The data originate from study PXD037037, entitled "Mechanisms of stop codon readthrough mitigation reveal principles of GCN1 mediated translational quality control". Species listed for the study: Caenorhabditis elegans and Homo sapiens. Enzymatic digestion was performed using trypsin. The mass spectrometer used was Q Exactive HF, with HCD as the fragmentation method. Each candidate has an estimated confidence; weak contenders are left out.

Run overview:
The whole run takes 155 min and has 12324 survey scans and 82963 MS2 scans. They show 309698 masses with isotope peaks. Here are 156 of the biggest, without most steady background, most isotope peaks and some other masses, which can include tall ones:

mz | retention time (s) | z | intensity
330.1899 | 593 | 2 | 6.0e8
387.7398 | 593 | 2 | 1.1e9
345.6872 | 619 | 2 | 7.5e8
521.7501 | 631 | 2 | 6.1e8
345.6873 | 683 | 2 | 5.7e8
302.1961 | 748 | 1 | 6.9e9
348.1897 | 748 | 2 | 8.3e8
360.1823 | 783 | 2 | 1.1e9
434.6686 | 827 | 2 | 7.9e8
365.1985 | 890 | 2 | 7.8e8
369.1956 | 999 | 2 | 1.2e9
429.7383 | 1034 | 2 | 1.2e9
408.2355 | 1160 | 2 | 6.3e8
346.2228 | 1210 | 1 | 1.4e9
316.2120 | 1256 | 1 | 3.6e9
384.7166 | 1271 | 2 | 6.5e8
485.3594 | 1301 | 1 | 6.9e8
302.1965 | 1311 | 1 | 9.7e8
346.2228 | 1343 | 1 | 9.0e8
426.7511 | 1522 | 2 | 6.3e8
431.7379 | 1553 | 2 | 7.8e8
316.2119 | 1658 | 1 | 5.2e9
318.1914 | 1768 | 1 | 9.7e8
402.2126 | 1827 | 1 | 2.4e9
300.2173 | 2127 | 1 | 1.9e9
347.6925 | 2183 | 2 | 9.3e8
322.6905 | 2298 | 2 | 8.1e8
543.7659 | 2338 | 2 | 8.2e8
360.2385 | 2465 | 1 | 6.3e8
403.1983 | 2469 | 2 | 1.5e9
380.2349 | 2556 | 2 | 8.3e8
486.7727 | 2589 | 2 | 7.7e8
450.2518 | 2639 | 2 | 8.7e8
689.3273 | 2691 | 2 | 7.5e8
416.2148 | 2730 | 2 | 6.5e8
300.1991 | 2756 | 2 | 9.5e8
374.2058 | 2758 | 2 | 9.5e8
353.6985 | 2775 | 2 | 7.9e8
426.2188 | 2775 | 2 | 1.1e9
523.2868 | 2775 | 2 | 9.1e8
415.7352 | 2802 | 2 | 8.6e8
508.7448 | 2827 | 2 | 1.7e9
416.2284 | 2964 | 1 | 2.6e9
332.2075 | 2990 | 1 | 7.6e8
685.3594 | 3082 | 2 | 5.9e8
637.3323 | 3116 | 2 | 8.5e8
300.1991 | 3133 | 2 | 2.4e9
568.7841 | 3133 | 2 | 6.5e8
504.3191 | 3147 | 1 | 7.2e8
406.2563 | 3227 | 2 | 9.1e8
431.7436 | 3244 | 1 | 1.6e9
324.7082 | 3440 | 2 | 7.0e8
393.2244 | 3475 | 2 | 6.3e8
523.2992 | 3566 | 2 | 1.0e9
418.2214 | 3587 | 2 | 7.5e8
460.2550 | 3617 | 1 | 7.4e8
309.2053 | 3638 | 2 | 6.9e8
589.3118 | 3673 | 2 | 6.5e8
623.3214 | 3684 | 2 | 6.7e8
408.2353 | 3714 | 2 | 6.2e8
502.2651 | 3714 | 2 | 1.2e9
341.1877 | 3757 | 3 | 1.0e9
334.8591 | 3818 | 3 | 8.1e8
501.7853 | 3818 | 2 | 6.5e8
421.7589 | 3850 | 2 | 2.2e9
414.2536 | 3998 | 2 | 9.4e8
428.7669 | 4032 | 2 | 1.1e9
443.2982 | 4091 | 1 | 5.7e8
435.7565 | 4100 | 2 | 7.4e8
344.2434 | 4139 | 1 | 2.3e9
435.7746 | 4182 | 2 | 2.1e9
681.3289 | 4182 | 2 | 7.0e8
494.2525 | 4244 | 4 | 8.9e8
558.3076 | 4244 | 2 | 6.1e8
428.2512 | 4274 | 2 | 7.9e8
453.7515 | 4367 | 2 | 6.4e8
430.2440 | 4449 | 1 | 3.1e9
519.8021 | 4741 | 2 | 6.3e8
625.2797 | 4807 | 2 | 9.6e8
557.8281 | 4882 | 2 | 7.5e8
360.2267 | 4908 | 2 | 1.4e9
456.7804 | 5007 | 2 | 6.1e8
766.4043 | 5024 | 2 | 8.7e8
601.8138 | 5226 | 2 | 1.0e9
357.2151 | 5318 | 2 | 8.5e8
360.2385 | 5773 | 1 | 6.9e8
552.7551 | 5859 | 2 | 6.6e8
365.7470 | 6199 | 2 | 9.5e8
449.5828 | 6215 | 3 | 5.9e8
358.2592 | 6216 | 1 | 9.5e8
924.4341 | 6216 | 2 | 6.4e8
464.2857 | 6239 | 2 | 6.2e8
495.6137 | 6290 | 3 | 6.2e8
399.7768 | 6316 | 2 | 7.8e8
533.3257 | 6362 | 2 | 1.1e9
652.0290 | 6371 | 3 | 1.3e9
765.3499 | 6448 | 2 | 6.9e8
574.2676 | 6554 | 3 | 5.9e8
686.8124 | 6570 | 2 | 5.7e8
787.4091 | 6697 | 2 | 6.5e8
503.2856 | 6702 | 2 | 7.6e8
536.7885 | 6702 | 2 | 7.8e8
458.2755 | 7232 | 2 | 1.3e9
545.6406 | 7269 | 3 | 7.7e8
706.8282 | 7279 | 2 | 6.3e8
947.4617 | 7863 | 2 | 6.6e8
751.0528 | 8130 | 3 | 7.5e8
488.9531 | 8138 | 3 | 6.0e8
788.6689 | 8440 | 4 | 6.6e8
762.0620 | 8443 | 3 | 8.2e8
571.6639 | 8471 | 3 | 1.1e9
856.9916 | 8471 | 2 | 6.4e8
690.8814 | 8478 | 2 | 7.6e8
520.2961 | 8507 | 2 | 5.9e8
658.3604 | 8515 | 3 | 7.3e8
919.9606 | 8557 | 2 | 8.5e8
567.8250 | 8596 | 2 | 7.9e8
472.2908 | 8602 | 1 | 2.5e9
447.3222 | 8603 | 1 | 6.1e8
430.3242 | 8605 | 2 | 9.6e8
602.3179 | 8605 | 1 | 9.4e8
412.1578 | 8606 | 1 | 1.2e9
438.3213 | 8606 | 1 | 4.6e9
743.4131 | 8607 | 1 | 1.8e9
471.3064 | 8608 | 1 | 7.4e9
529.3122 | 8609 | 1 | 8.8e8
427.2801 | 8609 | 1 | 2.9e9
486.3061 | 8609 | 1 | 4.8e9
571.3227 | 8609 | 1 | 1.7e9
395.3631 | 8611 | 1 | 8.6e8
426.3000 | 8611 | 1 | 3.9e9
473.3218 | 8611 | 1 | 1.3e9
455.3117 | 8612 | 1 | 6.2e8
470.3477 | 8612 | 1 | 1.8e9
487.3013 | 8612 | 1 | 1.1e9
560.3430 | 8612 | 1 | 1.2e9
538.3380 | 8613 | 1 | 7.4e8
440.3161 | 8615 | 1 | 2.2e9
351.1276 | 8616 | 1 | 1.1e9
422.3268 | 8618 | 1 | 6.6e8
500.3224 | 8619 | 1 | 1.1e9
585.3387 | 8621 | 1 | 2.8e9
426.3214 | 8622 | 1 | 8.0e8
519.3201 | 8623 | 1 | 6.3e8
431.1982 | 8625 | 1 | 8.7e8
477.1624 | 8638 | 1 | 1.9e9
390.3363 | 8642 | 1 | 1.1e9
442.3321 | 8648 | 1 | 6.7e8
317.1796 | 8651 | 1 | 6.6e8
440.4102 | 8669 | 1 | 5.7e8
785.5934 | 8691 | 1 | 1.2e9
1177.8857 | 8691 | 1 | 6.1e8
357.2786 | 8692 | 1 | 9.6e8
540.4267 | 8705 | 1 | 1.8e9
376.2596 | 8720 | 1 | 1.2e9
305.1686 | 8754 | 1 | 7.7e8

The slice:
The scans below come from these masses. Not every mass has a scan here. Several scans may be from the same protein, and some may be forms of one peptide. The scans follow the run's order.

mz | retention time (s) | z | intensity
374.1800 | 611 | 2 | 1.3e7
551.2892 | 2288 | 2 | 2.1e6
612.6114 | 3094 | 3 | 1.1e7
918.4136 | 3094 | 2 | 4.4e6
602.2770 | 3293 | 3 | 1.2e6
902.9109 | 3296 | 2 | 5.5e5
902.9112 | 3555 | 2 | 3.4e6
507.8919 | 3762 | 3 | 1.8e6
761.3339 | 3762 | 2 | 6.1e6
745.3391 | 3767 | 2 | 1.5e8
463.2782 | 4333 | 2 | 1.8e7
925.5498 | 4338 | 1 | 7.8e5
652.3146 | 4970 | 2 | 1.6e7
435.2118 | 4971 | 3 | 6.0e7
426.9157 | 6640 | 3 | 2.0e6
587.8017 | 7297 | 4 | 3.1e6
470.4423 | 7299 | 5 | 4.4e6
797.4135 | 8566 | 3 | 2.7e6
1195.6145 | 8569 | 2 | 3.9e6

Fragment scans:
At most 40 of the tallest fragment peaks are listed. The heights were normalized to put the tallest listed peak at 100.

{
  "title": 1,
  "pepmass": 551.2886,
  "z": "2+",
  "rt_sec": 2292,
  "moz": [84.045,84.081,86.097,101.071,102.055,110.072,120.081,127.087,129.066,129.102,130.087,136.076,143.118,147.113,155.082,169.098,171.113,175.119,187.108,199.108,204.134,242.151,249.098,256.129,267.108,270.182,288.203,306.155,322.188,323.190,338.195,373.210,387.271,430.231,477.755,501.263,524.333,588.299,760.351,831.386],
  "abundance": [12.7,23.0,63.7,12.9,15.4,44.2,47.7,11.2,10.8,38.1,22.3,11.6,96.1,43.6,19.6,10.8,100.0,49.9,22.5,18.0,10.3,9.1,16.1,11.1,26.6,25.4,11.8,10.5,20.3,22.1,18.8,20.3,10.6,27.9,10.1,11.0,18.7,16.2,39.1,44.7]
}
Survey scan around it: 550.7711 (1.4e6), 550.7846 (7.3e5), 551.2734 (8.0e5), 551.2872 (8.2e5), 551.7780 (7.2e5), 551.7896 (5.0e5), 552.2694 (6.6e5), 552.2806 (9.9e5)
Fragment assignments: 175.119: y1, 288.203: y2, 387.271: y3, 524.333: y4, 477.755: y7 2+, 84.045: E-H2O immonium, 86.097: L/I immonium, 102.055: E immonium, 110.072: H immonium, 120.081: F immonium
Candidate: FDEK(+58.01)HVIR (more likely than not, 70%)

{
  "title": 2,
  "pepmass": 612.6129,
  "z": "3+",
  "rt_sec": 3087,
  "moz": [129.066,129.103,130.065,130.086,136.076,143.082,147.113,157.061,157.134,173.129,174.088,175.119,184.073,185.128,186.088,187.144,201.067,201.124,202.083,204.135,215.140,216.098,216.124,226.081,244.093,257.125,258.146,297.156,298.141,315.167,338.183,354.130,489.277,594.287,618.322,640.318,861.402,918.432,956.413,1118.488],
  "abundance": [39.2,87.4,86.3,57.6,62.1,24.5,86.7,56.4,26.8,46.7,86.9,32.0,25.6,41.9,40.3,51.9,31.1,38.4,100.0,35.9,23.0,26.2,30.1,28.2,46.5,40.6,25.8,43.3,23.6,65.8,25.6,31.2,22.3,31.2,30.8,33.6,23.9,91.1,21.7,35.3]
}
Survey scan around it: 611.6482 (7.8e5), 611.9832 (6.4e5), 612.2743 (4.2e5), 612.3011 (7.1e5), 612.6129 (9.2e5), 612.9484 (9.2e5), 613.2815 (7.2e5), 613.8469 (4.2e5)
Fragment assignments: 147.113: y1, 204.135: y2, 489.277: y4, 618.322: y5, 861.402: y7, 918.432: y8, 202.083: b2, 315.167: b3, 129.103: y1-H2O, 130.086: y1-NH3, 1118.488: y9-H2O, 184.073: b2-H2O, 297.156: b3-H2O, 298.141: b3-NH3, 174.088: a2, 143.082: internal-AA, 157.134: internal-LA-CO, 173.129: internal-SL-CO, 185.128: internal-LA, 186.088: internal-AN, 201.124: internal-SL, 216.098: internal-NE-CO, 226.081: internal-NE-H2O, 244.093: internal-NE, 257.125: internal-AAN
Candidate: NSLAANEW(+31.99)GNEEREGK (highly likely, 85%)

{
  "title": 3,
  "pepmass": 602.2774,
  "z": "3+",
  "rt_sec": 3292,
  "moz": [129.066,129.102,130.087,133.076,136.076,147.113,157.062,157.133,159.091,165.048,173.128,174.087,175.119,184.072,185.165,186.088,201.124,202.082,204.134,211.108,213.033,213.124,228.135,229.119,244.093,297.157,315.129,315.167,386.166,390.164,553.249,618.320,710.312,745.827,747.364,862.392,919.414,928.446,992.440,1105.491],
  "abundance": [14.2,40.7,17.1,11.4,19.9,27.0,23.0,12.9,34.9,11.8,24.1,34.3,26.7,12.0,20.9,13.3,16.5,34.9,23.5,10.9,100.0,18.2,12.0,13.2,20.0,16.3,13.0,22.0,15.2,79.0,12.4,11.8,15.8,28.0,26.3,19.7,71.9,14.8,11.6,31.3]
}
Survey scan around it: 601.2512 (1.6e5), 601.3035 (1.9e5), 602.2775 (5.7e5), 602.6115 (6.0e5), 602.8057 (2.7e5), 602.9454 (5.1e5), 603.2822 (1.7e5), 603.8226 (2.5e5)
Compared with scan 2, this peptide measures about 31.01 Da lighter. Shared peaks include that scan's b2, b3, y1, y2 and y5.
Fragment assignments: 147.113: y1, 204.134: y2, 618.320: y5, 747.364: y6, 862.392: y7, 919.414: y8, 1105.491: y9, 553.249: y9 2+, 710.312: y12 2+, 745.827: y13 2+, 202.082: b2, 315.167: b3, 129.102: y1-H2O, 130.087: y1-NH3, 184.072: b2-H2O, 297.157: b3-H2O, 174.087: a2, 173.128: internal-SL-CO, 186.088: internal-AN, 201.124: internal-SL, 244.093: internal-NE, 315.129: internal-ANE, 386.166: internal-AANE, 159.091: W immonium
Candidate: NSLAANEWGN(+0.98)EEREGK (almost certain, 99%)

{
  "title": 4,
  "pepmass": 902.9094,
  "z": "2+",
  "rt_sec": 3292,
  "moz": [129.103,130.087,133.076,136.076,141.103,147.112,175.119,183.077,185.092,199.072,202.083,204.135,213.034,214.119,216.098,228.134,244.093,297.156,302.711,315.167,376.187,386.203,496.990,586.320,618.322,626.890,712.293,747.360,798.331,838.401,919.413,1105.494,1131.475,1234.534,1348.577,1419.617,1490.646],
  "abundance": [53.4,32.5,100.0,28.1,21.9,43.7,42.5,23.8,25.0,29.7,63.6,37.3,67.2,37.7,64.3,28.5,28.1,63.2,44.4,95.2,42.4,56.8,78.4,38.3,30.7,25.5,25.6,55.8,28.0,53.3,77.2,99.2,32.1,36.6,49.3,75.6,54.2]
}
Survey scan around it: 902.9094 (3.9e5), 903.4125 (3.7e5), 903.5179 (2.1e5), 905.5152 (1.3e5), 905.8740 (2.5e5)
Same neutral mass as scan 3, at another charge and at about the same time. The peaks in common include scan 3's b2, b3, y1, y2, y5, y6, y8 and y9.
Fragment assignments: 147.112: y1, 204.135: y2, 618.322: y5, 747.360: y6, 919.413: y8, 1105.494: y9, 1234.534: y10, 1348.577: y11, 1419.617: y12, 1490.646: y13, 202.083: b2, 315.167: b3, 386.203: b4, 129.103: y1-H2O, 130.087: y1-NH3, 297.156: b3-H2O, 216.098: internal-NE-CO, 244.093: internal-NE
Candidate: NSLAANEWGN(+0.98)EEREGK (almost certain, 98%)

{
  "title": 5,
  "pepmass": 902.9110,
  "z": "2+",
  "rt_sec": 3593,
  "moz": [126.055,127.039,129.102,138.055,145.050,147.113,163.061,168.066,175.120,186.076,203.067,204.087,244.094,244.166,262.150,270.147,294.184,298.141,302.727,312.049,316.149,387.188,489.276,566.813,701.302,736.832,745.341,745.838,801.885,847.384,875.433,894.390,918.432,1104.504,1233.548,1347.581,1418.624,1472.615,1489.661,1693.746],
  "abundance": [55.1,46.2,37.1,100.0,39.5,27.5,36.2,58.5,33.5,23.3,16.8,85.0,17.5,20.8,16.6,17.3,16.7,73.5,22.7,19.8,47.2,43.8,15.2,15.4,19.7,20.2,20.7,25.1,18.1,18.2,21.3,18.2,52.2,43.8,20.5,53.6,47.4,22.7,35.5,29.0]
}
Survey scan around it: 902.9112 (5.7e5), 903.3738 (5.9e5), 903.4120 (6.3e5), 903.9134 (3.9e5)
Compared with scan 2, the neutral mass is about 31.01 Da lighter. Shared peaks include that scan's y1, y4 and y8.
Fragment assignments: 147.113: y1, 489.276: y4, 918.432: y8, 1104.504: y9, 1233.548: y10, 1347.581: y11, 1418.624: y12, 1489.661: y13, 745.341: y13 2+, 801.885: y14 2+, 203.067: b2, 316.149: b3, 387.188: b4, 701.302: b7, 1472.615: b13, 736.832: b13 2+, 129.102: y1-H2O, 298.141: b3-H2O, 894.390: precursor-NH3 2+, 244.094: internal-NE, 745.838: y13 2+ isotope
Candidate: N(+0.98)SLAANEWGNEEREGK (almost certain, 98%)

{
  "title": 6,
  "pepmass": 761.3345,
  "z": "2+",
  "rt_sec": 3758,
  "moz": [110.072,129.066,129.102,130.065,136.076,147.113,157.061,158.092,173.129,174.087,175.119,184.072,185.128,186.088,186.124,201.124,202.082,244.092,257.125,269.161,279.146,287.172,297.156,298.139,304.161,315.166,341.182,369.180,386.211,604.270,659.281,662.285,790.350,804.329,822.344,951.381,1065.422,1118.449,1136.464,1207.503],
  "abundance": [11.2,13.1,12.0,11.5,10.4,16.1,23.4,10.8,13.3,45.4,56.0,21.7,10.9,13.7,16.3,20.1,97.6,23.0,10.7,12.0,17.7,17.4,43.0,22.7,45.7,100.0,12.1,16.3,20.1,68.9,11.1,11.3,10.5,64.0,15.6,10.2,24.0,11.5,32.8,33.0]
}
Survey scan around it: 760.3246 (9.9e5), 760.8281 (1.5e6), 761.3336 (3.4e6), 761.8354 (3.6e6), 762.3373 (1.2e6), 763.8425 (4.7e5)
Against scan 2, this peptide measures about 314.16 Da lighter. The peaks in common include that scan's b2 and b3. Moved by the same mass: scan 2's y4 to 175.119 (y1 here), y5 to 304.161 (y2 here), y8 to 604.270 (y5 here).
Fragment assignments: 175.119: y1, 304.161: y2, 604.270: y5, 822.344: y6, 951.381: y7, 1065.422: y8, 1136.464: y9, 1207.503: y10, 202.082: b2, 315.166: b3, 158.092: y1-NH3, 804.329: y6-H2O, 1118.449: y9-H2O, 184.072: b2-H2O, 297.156: b3-H2O, 298.139: b3-NH3, 369.180: b4-NH3, 174.087: a2, 287.172: a3, 173.129: internal-SL-CO, 185.128: internal-LA, 186.088: internal-AN, 201.124: internal-SL, 244.092: internal-NE, 257.125: internal-AAN
Candidate: NSLAANEW(+31.99)GNEER (highly likely, 90%)

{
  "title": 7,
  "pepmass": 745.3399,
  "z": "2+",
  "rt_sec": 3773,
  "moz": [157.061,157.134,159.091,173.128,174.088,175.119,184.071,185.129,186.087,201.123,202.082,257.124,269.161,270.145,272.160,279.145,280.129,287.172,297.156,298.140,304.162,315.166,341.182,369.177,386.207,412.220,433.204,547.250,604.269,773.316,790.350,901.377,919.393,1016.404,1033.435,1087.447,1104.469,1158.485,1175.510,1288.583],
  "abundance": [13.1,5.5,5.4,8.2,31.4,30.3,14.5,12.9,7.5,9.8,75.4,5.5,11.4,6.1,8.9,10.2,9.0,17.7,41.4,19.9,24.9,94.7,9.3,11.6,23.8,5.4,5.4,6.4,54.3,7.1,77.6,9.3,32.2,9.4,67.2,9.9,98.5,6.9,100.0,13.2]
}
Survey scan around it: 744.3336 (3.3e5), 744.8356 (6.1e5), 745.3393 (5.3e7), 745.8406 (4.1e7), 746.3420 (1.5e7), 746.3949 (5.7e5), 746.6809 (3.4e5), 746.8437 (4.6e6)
Compared with scan 6, the neutral mass is about 31.99 Da lighter. Recurring here: scan 6's b2, b3, y1, y2 and y5. Shifted by that mass: scan 6's y6 to 790.350, y7 to 919.393, y8 to 1033.435, y9 to 1104.469, y10 to 1175.510.
Fragment assignments: 175.119: y1, 304.162: y2, 433.204: y3, 547.250: y4, 604.269: y5, 790.350: y6, 919.393: y7, 1033.435: y8, 1104.469: y9, 1175.510: y10, 1288.583: y11, 202.082: b2, 315.166: b3, 386.207: b4, 773.316: y6-NH3, 901.377: y7-H2O, 1016.404: y8-NH3, 1087.447: y9-NH3, 1158.485: y10-NH3, 184.071: b2-H2O, 297.156: b3-H2O, 298.140: b3-NH3, 369.177: b4-NH3, 174.088: a2, 287.172: a3, 157.134: internal-LA-CO, 173.128: internal-SL-CO, 185.129: internal-LA, 186.087: internal-AN, 201.123: internal-SL, 257.124: internal-AAN, 272.160: internal-SLA, 159.091: W immonium
Candidate: NSLAANEWGNEER (almost certain, 99%)

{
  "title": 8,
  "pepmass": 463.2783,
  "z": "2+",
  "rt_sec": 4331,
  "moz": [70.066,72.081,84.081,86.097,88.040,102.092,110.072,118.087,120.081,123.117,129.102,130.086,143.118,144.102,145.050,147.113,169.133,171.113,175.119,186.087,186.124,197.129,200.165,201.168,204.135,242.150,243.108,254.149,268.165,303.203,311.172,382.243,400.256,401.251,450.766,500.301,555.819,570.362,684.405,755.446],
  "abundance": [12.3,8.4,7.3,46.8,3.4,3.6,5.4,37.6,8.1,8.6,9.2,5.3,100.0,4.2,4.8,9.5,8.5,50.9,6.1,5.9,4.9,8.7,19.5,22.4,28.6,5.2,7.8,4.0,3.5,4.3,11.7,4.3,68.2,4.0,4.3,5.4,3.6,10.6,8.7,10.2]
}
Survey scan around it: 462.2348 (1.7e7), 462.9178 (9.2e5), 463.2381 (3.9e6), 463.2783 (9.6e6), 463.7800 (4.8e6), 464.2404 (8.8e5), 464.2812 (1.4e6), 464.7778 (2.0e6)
Fragment assignments: 147.113: y1, 204.135: y2, 303.203: y3, 400.256: y4, 570.362: y6, 684.405: y7, 755.446: y8, 171.113: b2, 242.150: b3, 129.102: y1-H2O, 130.086: y1-NH3, 186.124: y2-H2O, 382.243: y4-H2O, 143.118: a2, 169.133: internal-PV-CO, 186.087: internal-AN, 197.129: internal-PV, 243.108: internal-ANG, 254.149: internal-PVG, 268.165: internal-GLP, 70.066: P immonium, 72.081: V immonium, 84.081: K-NH3 immonium, 86.097: L/I immonium
Candidate: GLANGLPVGK (almost certain, 99%)

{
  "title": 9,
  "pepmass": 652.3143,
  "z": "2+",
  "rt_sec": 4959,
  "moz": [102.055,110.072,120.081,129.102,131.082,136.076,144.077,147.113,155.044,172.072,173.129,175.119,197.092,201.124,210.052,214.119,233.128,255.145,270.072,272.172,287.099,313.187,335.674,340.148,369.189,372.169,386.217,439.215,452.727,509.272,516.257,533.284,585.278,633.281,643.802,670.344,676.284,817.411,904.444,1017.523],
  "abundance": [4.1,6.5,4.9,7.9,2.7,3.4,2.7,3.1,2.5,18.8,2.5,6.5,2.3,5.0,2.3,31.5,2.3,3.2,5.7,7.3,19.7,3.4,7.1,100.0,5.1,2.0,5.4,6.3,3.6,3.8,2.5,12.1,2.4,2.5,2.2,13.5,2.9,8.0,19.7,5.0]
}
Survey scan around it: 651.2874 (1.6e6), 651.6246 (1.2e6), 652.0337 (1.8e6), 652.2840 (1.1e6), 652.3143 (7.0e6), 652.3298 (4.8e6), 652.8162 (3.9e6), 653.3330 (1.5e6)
Fragment assignments: 175.119: y1, 272.172: y2, 386.217: y3, 533.284: y4, 670.344: y5, 335.674: y5 2+, 817.411: y6, 904.444: y7, 452.727: y7 2+, 1017.523: y8, 509.272: y8 2+, 172.072: b2, 287.099: b3, 255.145: y2-NH3, 369.189: y3-NH3, 516.257: y4-NH3, 155.044: b2-NH3, 270.072: b3-NH3, 144.077: a2, 643.802: precursor-NH3 2+, 173.129: internal-IS-CO, 201.124: internal-IS, 372.169: internal-SFH, 110.072: H immonium, 120.081: F immonium
Candidate: NGDISFHFNPR (almost certain, 99%)

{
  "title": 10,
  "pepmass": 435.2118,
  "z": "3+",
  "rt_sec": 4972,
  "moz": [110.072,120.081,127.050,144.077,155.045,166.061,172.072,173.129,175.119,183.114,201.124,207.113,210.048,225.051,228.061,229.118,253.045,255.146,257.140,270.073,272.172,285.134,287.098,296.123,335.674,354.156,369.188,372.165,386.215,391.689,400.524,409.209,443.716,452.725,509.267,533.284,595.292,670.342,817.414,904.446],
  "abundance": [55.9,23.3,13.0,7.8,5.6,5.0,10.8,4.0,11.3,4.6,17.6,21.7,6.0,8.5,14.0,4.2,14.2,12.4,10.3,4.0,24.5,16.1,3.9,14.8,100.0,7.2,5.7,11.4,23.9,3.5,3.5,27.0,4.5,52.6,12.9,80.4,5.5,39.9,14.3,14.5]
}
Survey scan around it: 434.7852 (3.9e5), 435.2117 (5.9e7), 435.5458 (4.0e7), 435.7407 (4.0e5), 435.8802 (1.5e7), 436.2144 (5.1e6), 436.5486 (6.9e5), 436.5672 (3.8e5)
Same neutral mass as scan 9, in a different charge state and at about the same time. Shared peaks include scan 9's y3, y4, y5, y5 2+, y6, y7, y7 2+ and y8 2+.
Fragment assignments: 175.119: y1, 272.172: y2, 386.215: y3, 533.284: y4, 670.342: y5, 335.674: y5 2+, 817.414: y6, 409.209: y6 2+, 904.446: y7, 452.725: y7 2+, 509.267: y8 2+, 595.292: y10 2+, 172.072: b2, 287.098: b3, 255.146: y2-NH3, 369.188: y3-NH3, 443.716: y7-H2O 2+, 155.045: b2-NH3, 270.073: b3-NH3, 144.077: a2, 173.129: internal-IS-CO, 183.114: internal-IS-H2O, 201.124: internal-IS, 229.118: internal-DI, 257.140: internal-FH-CO, 285.134: internal-FH, 354.156: internal-SFH-H2O, 372.165: internal-SFH, 110.072: H immonium, 120.081: F immonium
Candidate: NGDISFHFNPR (almost certain, 99%)

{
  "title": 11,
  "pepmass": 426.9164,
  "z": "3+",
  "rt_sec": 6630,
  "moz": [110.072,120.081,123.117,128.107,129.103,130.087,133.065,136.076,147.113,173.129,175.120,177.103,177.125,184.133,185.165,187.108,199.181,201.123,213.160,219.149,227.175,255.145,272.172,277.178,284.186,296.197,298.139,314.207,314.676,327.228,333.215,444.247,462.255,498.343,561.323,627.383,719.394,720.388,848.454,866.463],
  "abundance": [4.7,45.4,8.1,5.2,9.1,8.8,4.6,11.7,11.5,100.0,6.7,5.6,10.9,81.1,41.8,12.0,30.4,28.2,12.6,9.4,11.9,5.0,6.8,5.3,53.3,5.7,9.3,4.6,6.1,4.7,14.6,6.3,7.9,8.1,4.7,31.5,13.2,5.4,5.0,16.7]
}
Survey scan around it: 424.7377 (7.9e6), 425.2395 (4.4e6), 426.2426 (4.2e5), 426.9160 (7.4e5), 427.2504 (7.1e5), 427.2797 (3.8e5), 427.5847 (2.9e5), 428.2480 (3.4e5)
Fragment assignments: 147.113: y1, 333.215: y2, 462.255: y3, 561.323: y4, 719.394: y6, 866.463: y7, 201.123: b2, 314.207: b3, 129.103: y1-H2O, 130.087: y1-NH3, 444.247: y3-H2O, 848.454: y7-H2O, 296.197: b3-H2O, 173.129: a2, 185.165: internal-LV-CO, 199.181: internal-LL-CO, 213.160: internal-LV, 227.175: internal-LL, 120.081: F immonium
Candidate: SLLVFGTVEK(+58.01)K (more likely than not, 75%)

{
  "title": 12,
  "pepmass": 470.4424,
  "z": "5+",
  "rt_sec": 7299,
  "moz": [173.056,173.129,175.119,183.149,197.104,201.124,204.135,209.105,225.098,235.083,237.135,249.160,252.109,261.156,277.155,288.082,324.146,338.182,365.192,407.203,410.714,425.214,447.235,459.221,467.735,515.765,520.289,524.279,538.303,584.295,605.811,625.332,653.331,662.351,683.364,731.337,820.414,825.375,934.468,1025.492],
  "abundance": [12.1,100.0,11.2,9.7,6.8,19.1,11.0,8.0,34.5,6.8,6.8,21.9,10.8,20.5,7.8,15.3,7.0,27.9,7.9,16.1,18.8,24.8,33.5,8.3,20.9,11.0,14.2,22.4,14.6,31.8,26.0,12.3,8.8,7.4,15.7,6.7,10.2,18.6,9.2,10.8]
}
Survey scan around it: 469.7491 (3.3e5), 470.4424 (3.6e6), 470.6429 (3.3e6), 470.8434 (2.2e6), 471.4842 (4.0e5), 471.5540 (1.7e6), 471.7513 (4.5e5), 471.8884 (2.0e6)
Fragment assignments: 204.135: y2, 261.156: y3, 447.235: y4, 584.295: y5, 683.364: y6, 820.414: y7, 410.714: y7 2+, 934.468: y8, 467.735: y8 2+, 524.279: y9 2+, 605.811: y10 2+, 662.351: y11 2+, 201.124: b2, 425.214: b4, 538.303: b5, 625.332: b6, 1025.492: b10, 459.221: y8-NH3 2+, 515.765: y9-NH3 2+, 407.203: b4-H2O, 520.289: b5-H2O, 173.129: a2, 173.056: internal-DG, 197.104: internal-SH-CO, 225.098: internal-SH, 237.135: internal-HV, 249.160: internal-LY-CO, 252.109: internal-NH, 277.155: internal-LY, 288.082: internal-DGD, 324.146: internal-HW, 338.182: internal-ISH, 365.192: internal-LNH
Candidate: SISHLSIDGDLYLNHVHWGGK (almost certain, 99%)

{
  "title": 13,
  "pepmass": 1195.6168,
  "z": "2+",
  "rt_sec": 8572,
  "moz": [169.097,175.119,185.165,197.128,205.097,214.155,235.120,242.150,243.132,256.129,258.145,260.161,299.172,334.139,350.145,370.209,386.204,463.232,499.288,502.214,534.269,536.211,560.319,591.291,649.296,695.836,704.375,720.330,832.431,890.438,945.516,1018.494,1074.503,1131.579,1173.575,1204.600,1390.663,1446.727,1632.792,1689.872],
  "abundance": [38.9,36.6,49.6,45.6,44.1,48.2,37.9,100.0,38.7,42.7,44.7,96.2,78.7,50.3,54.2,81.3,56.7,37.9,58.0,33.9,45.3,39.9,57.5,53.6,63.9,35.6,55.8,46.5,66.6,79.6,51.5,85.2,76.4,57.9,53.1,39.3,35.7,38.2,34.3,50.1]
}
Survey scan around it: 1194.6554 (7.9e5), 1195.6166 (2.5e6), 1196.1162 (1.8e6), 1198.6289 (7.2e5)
Fragment assignments: 260.161: y2, 536.211: b5, 649.296: b6, 720.330: b7, 890.438: b9, 1018.494: b10, 1131.579: b11, 1390.663: b14, 695.836: b14 2+, 1632.792: b16, 242.150: y2-H2O, 243.132: y2-NH3, 370.209: y3-H2O, 256.129: a3, 258.145: internal-ISG, 299.172: internal-GLQ, 350.145: internal-DPH, 386.204: internal-QISG, 463.232: internal-PHDI, 534.269: internal-PHDIA, 591.291: internal-PHDIAG
Candidate: ADPHDIAGLQISGDIELSGIQIQ (highly likely, 90%)

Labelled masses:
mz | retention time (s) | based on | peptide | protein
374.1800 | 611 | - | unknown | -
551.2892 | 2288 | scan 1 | FDEK(+58.01)HVIR (uncertain) | lec-1, if the peptide is right
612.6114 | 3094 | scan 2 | NSLAANEW(+31.99)GNEEREGK | lec-1
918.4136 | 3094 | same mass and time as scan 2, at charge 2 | NSLAANEW(+31.99)GNEEREGK | lec-1
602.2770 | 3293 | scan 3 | NSLAANEWGN(+0.98)EEREGK | lec-1
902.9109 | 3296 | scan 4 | NSLAANEWGN(+0.98)EEREGK | lec-1
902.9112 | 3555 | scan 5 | N(+0.98)SLAANEWGNEEREGK | lec-1
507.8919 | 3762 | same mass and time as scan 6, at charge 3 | NSLAANEW(+31.99)GNEER | lec-1
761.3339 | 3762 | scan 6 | NSLAANEW(+31.99)GNEER | lec-1
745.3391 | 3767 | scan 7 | NSLAANEWGNEER | lec-1
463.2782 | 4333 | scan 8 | GLANGLPVGK | lec-1
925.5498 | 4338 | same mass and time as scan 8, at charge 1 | GLANGLPVGK | lec-1
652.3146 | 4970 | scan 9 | NGDISFHFNPR | lec-1
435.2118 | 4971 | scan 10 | NGDISFHFNPR | lec-1
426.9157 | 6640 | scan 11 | SLLVFGTVEK(+58.01)K (uncertain) | lec-1, if the peptide is right
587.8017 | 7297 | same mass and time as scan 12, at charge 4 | SISHLSIDGDLYLNHVHWGGK | lec-1
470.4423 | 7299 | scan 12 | SISHLSIDGDLYLNHVHWGGK | lec-1
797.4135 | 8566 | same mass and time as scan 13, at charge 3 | ADPHDIAGLQISGDIELSGIQIQ | lec-1
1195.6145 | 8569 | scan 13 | ADPHDIAGLQISGDIELSGIQIQ | lec-1

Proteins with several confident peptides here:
- Scans 2, 3, 4, 5, 6, 7, 8, 9, 10, 12 and 13: 6 peptides of 32 kDa beta-galactoside-binding lectin (lec-1, P36573). These scans cover residues 126-146, 155-164, 187-197, 206-221 and 257-279 of its 279 residues. Scans 1 and 11 may belong here too.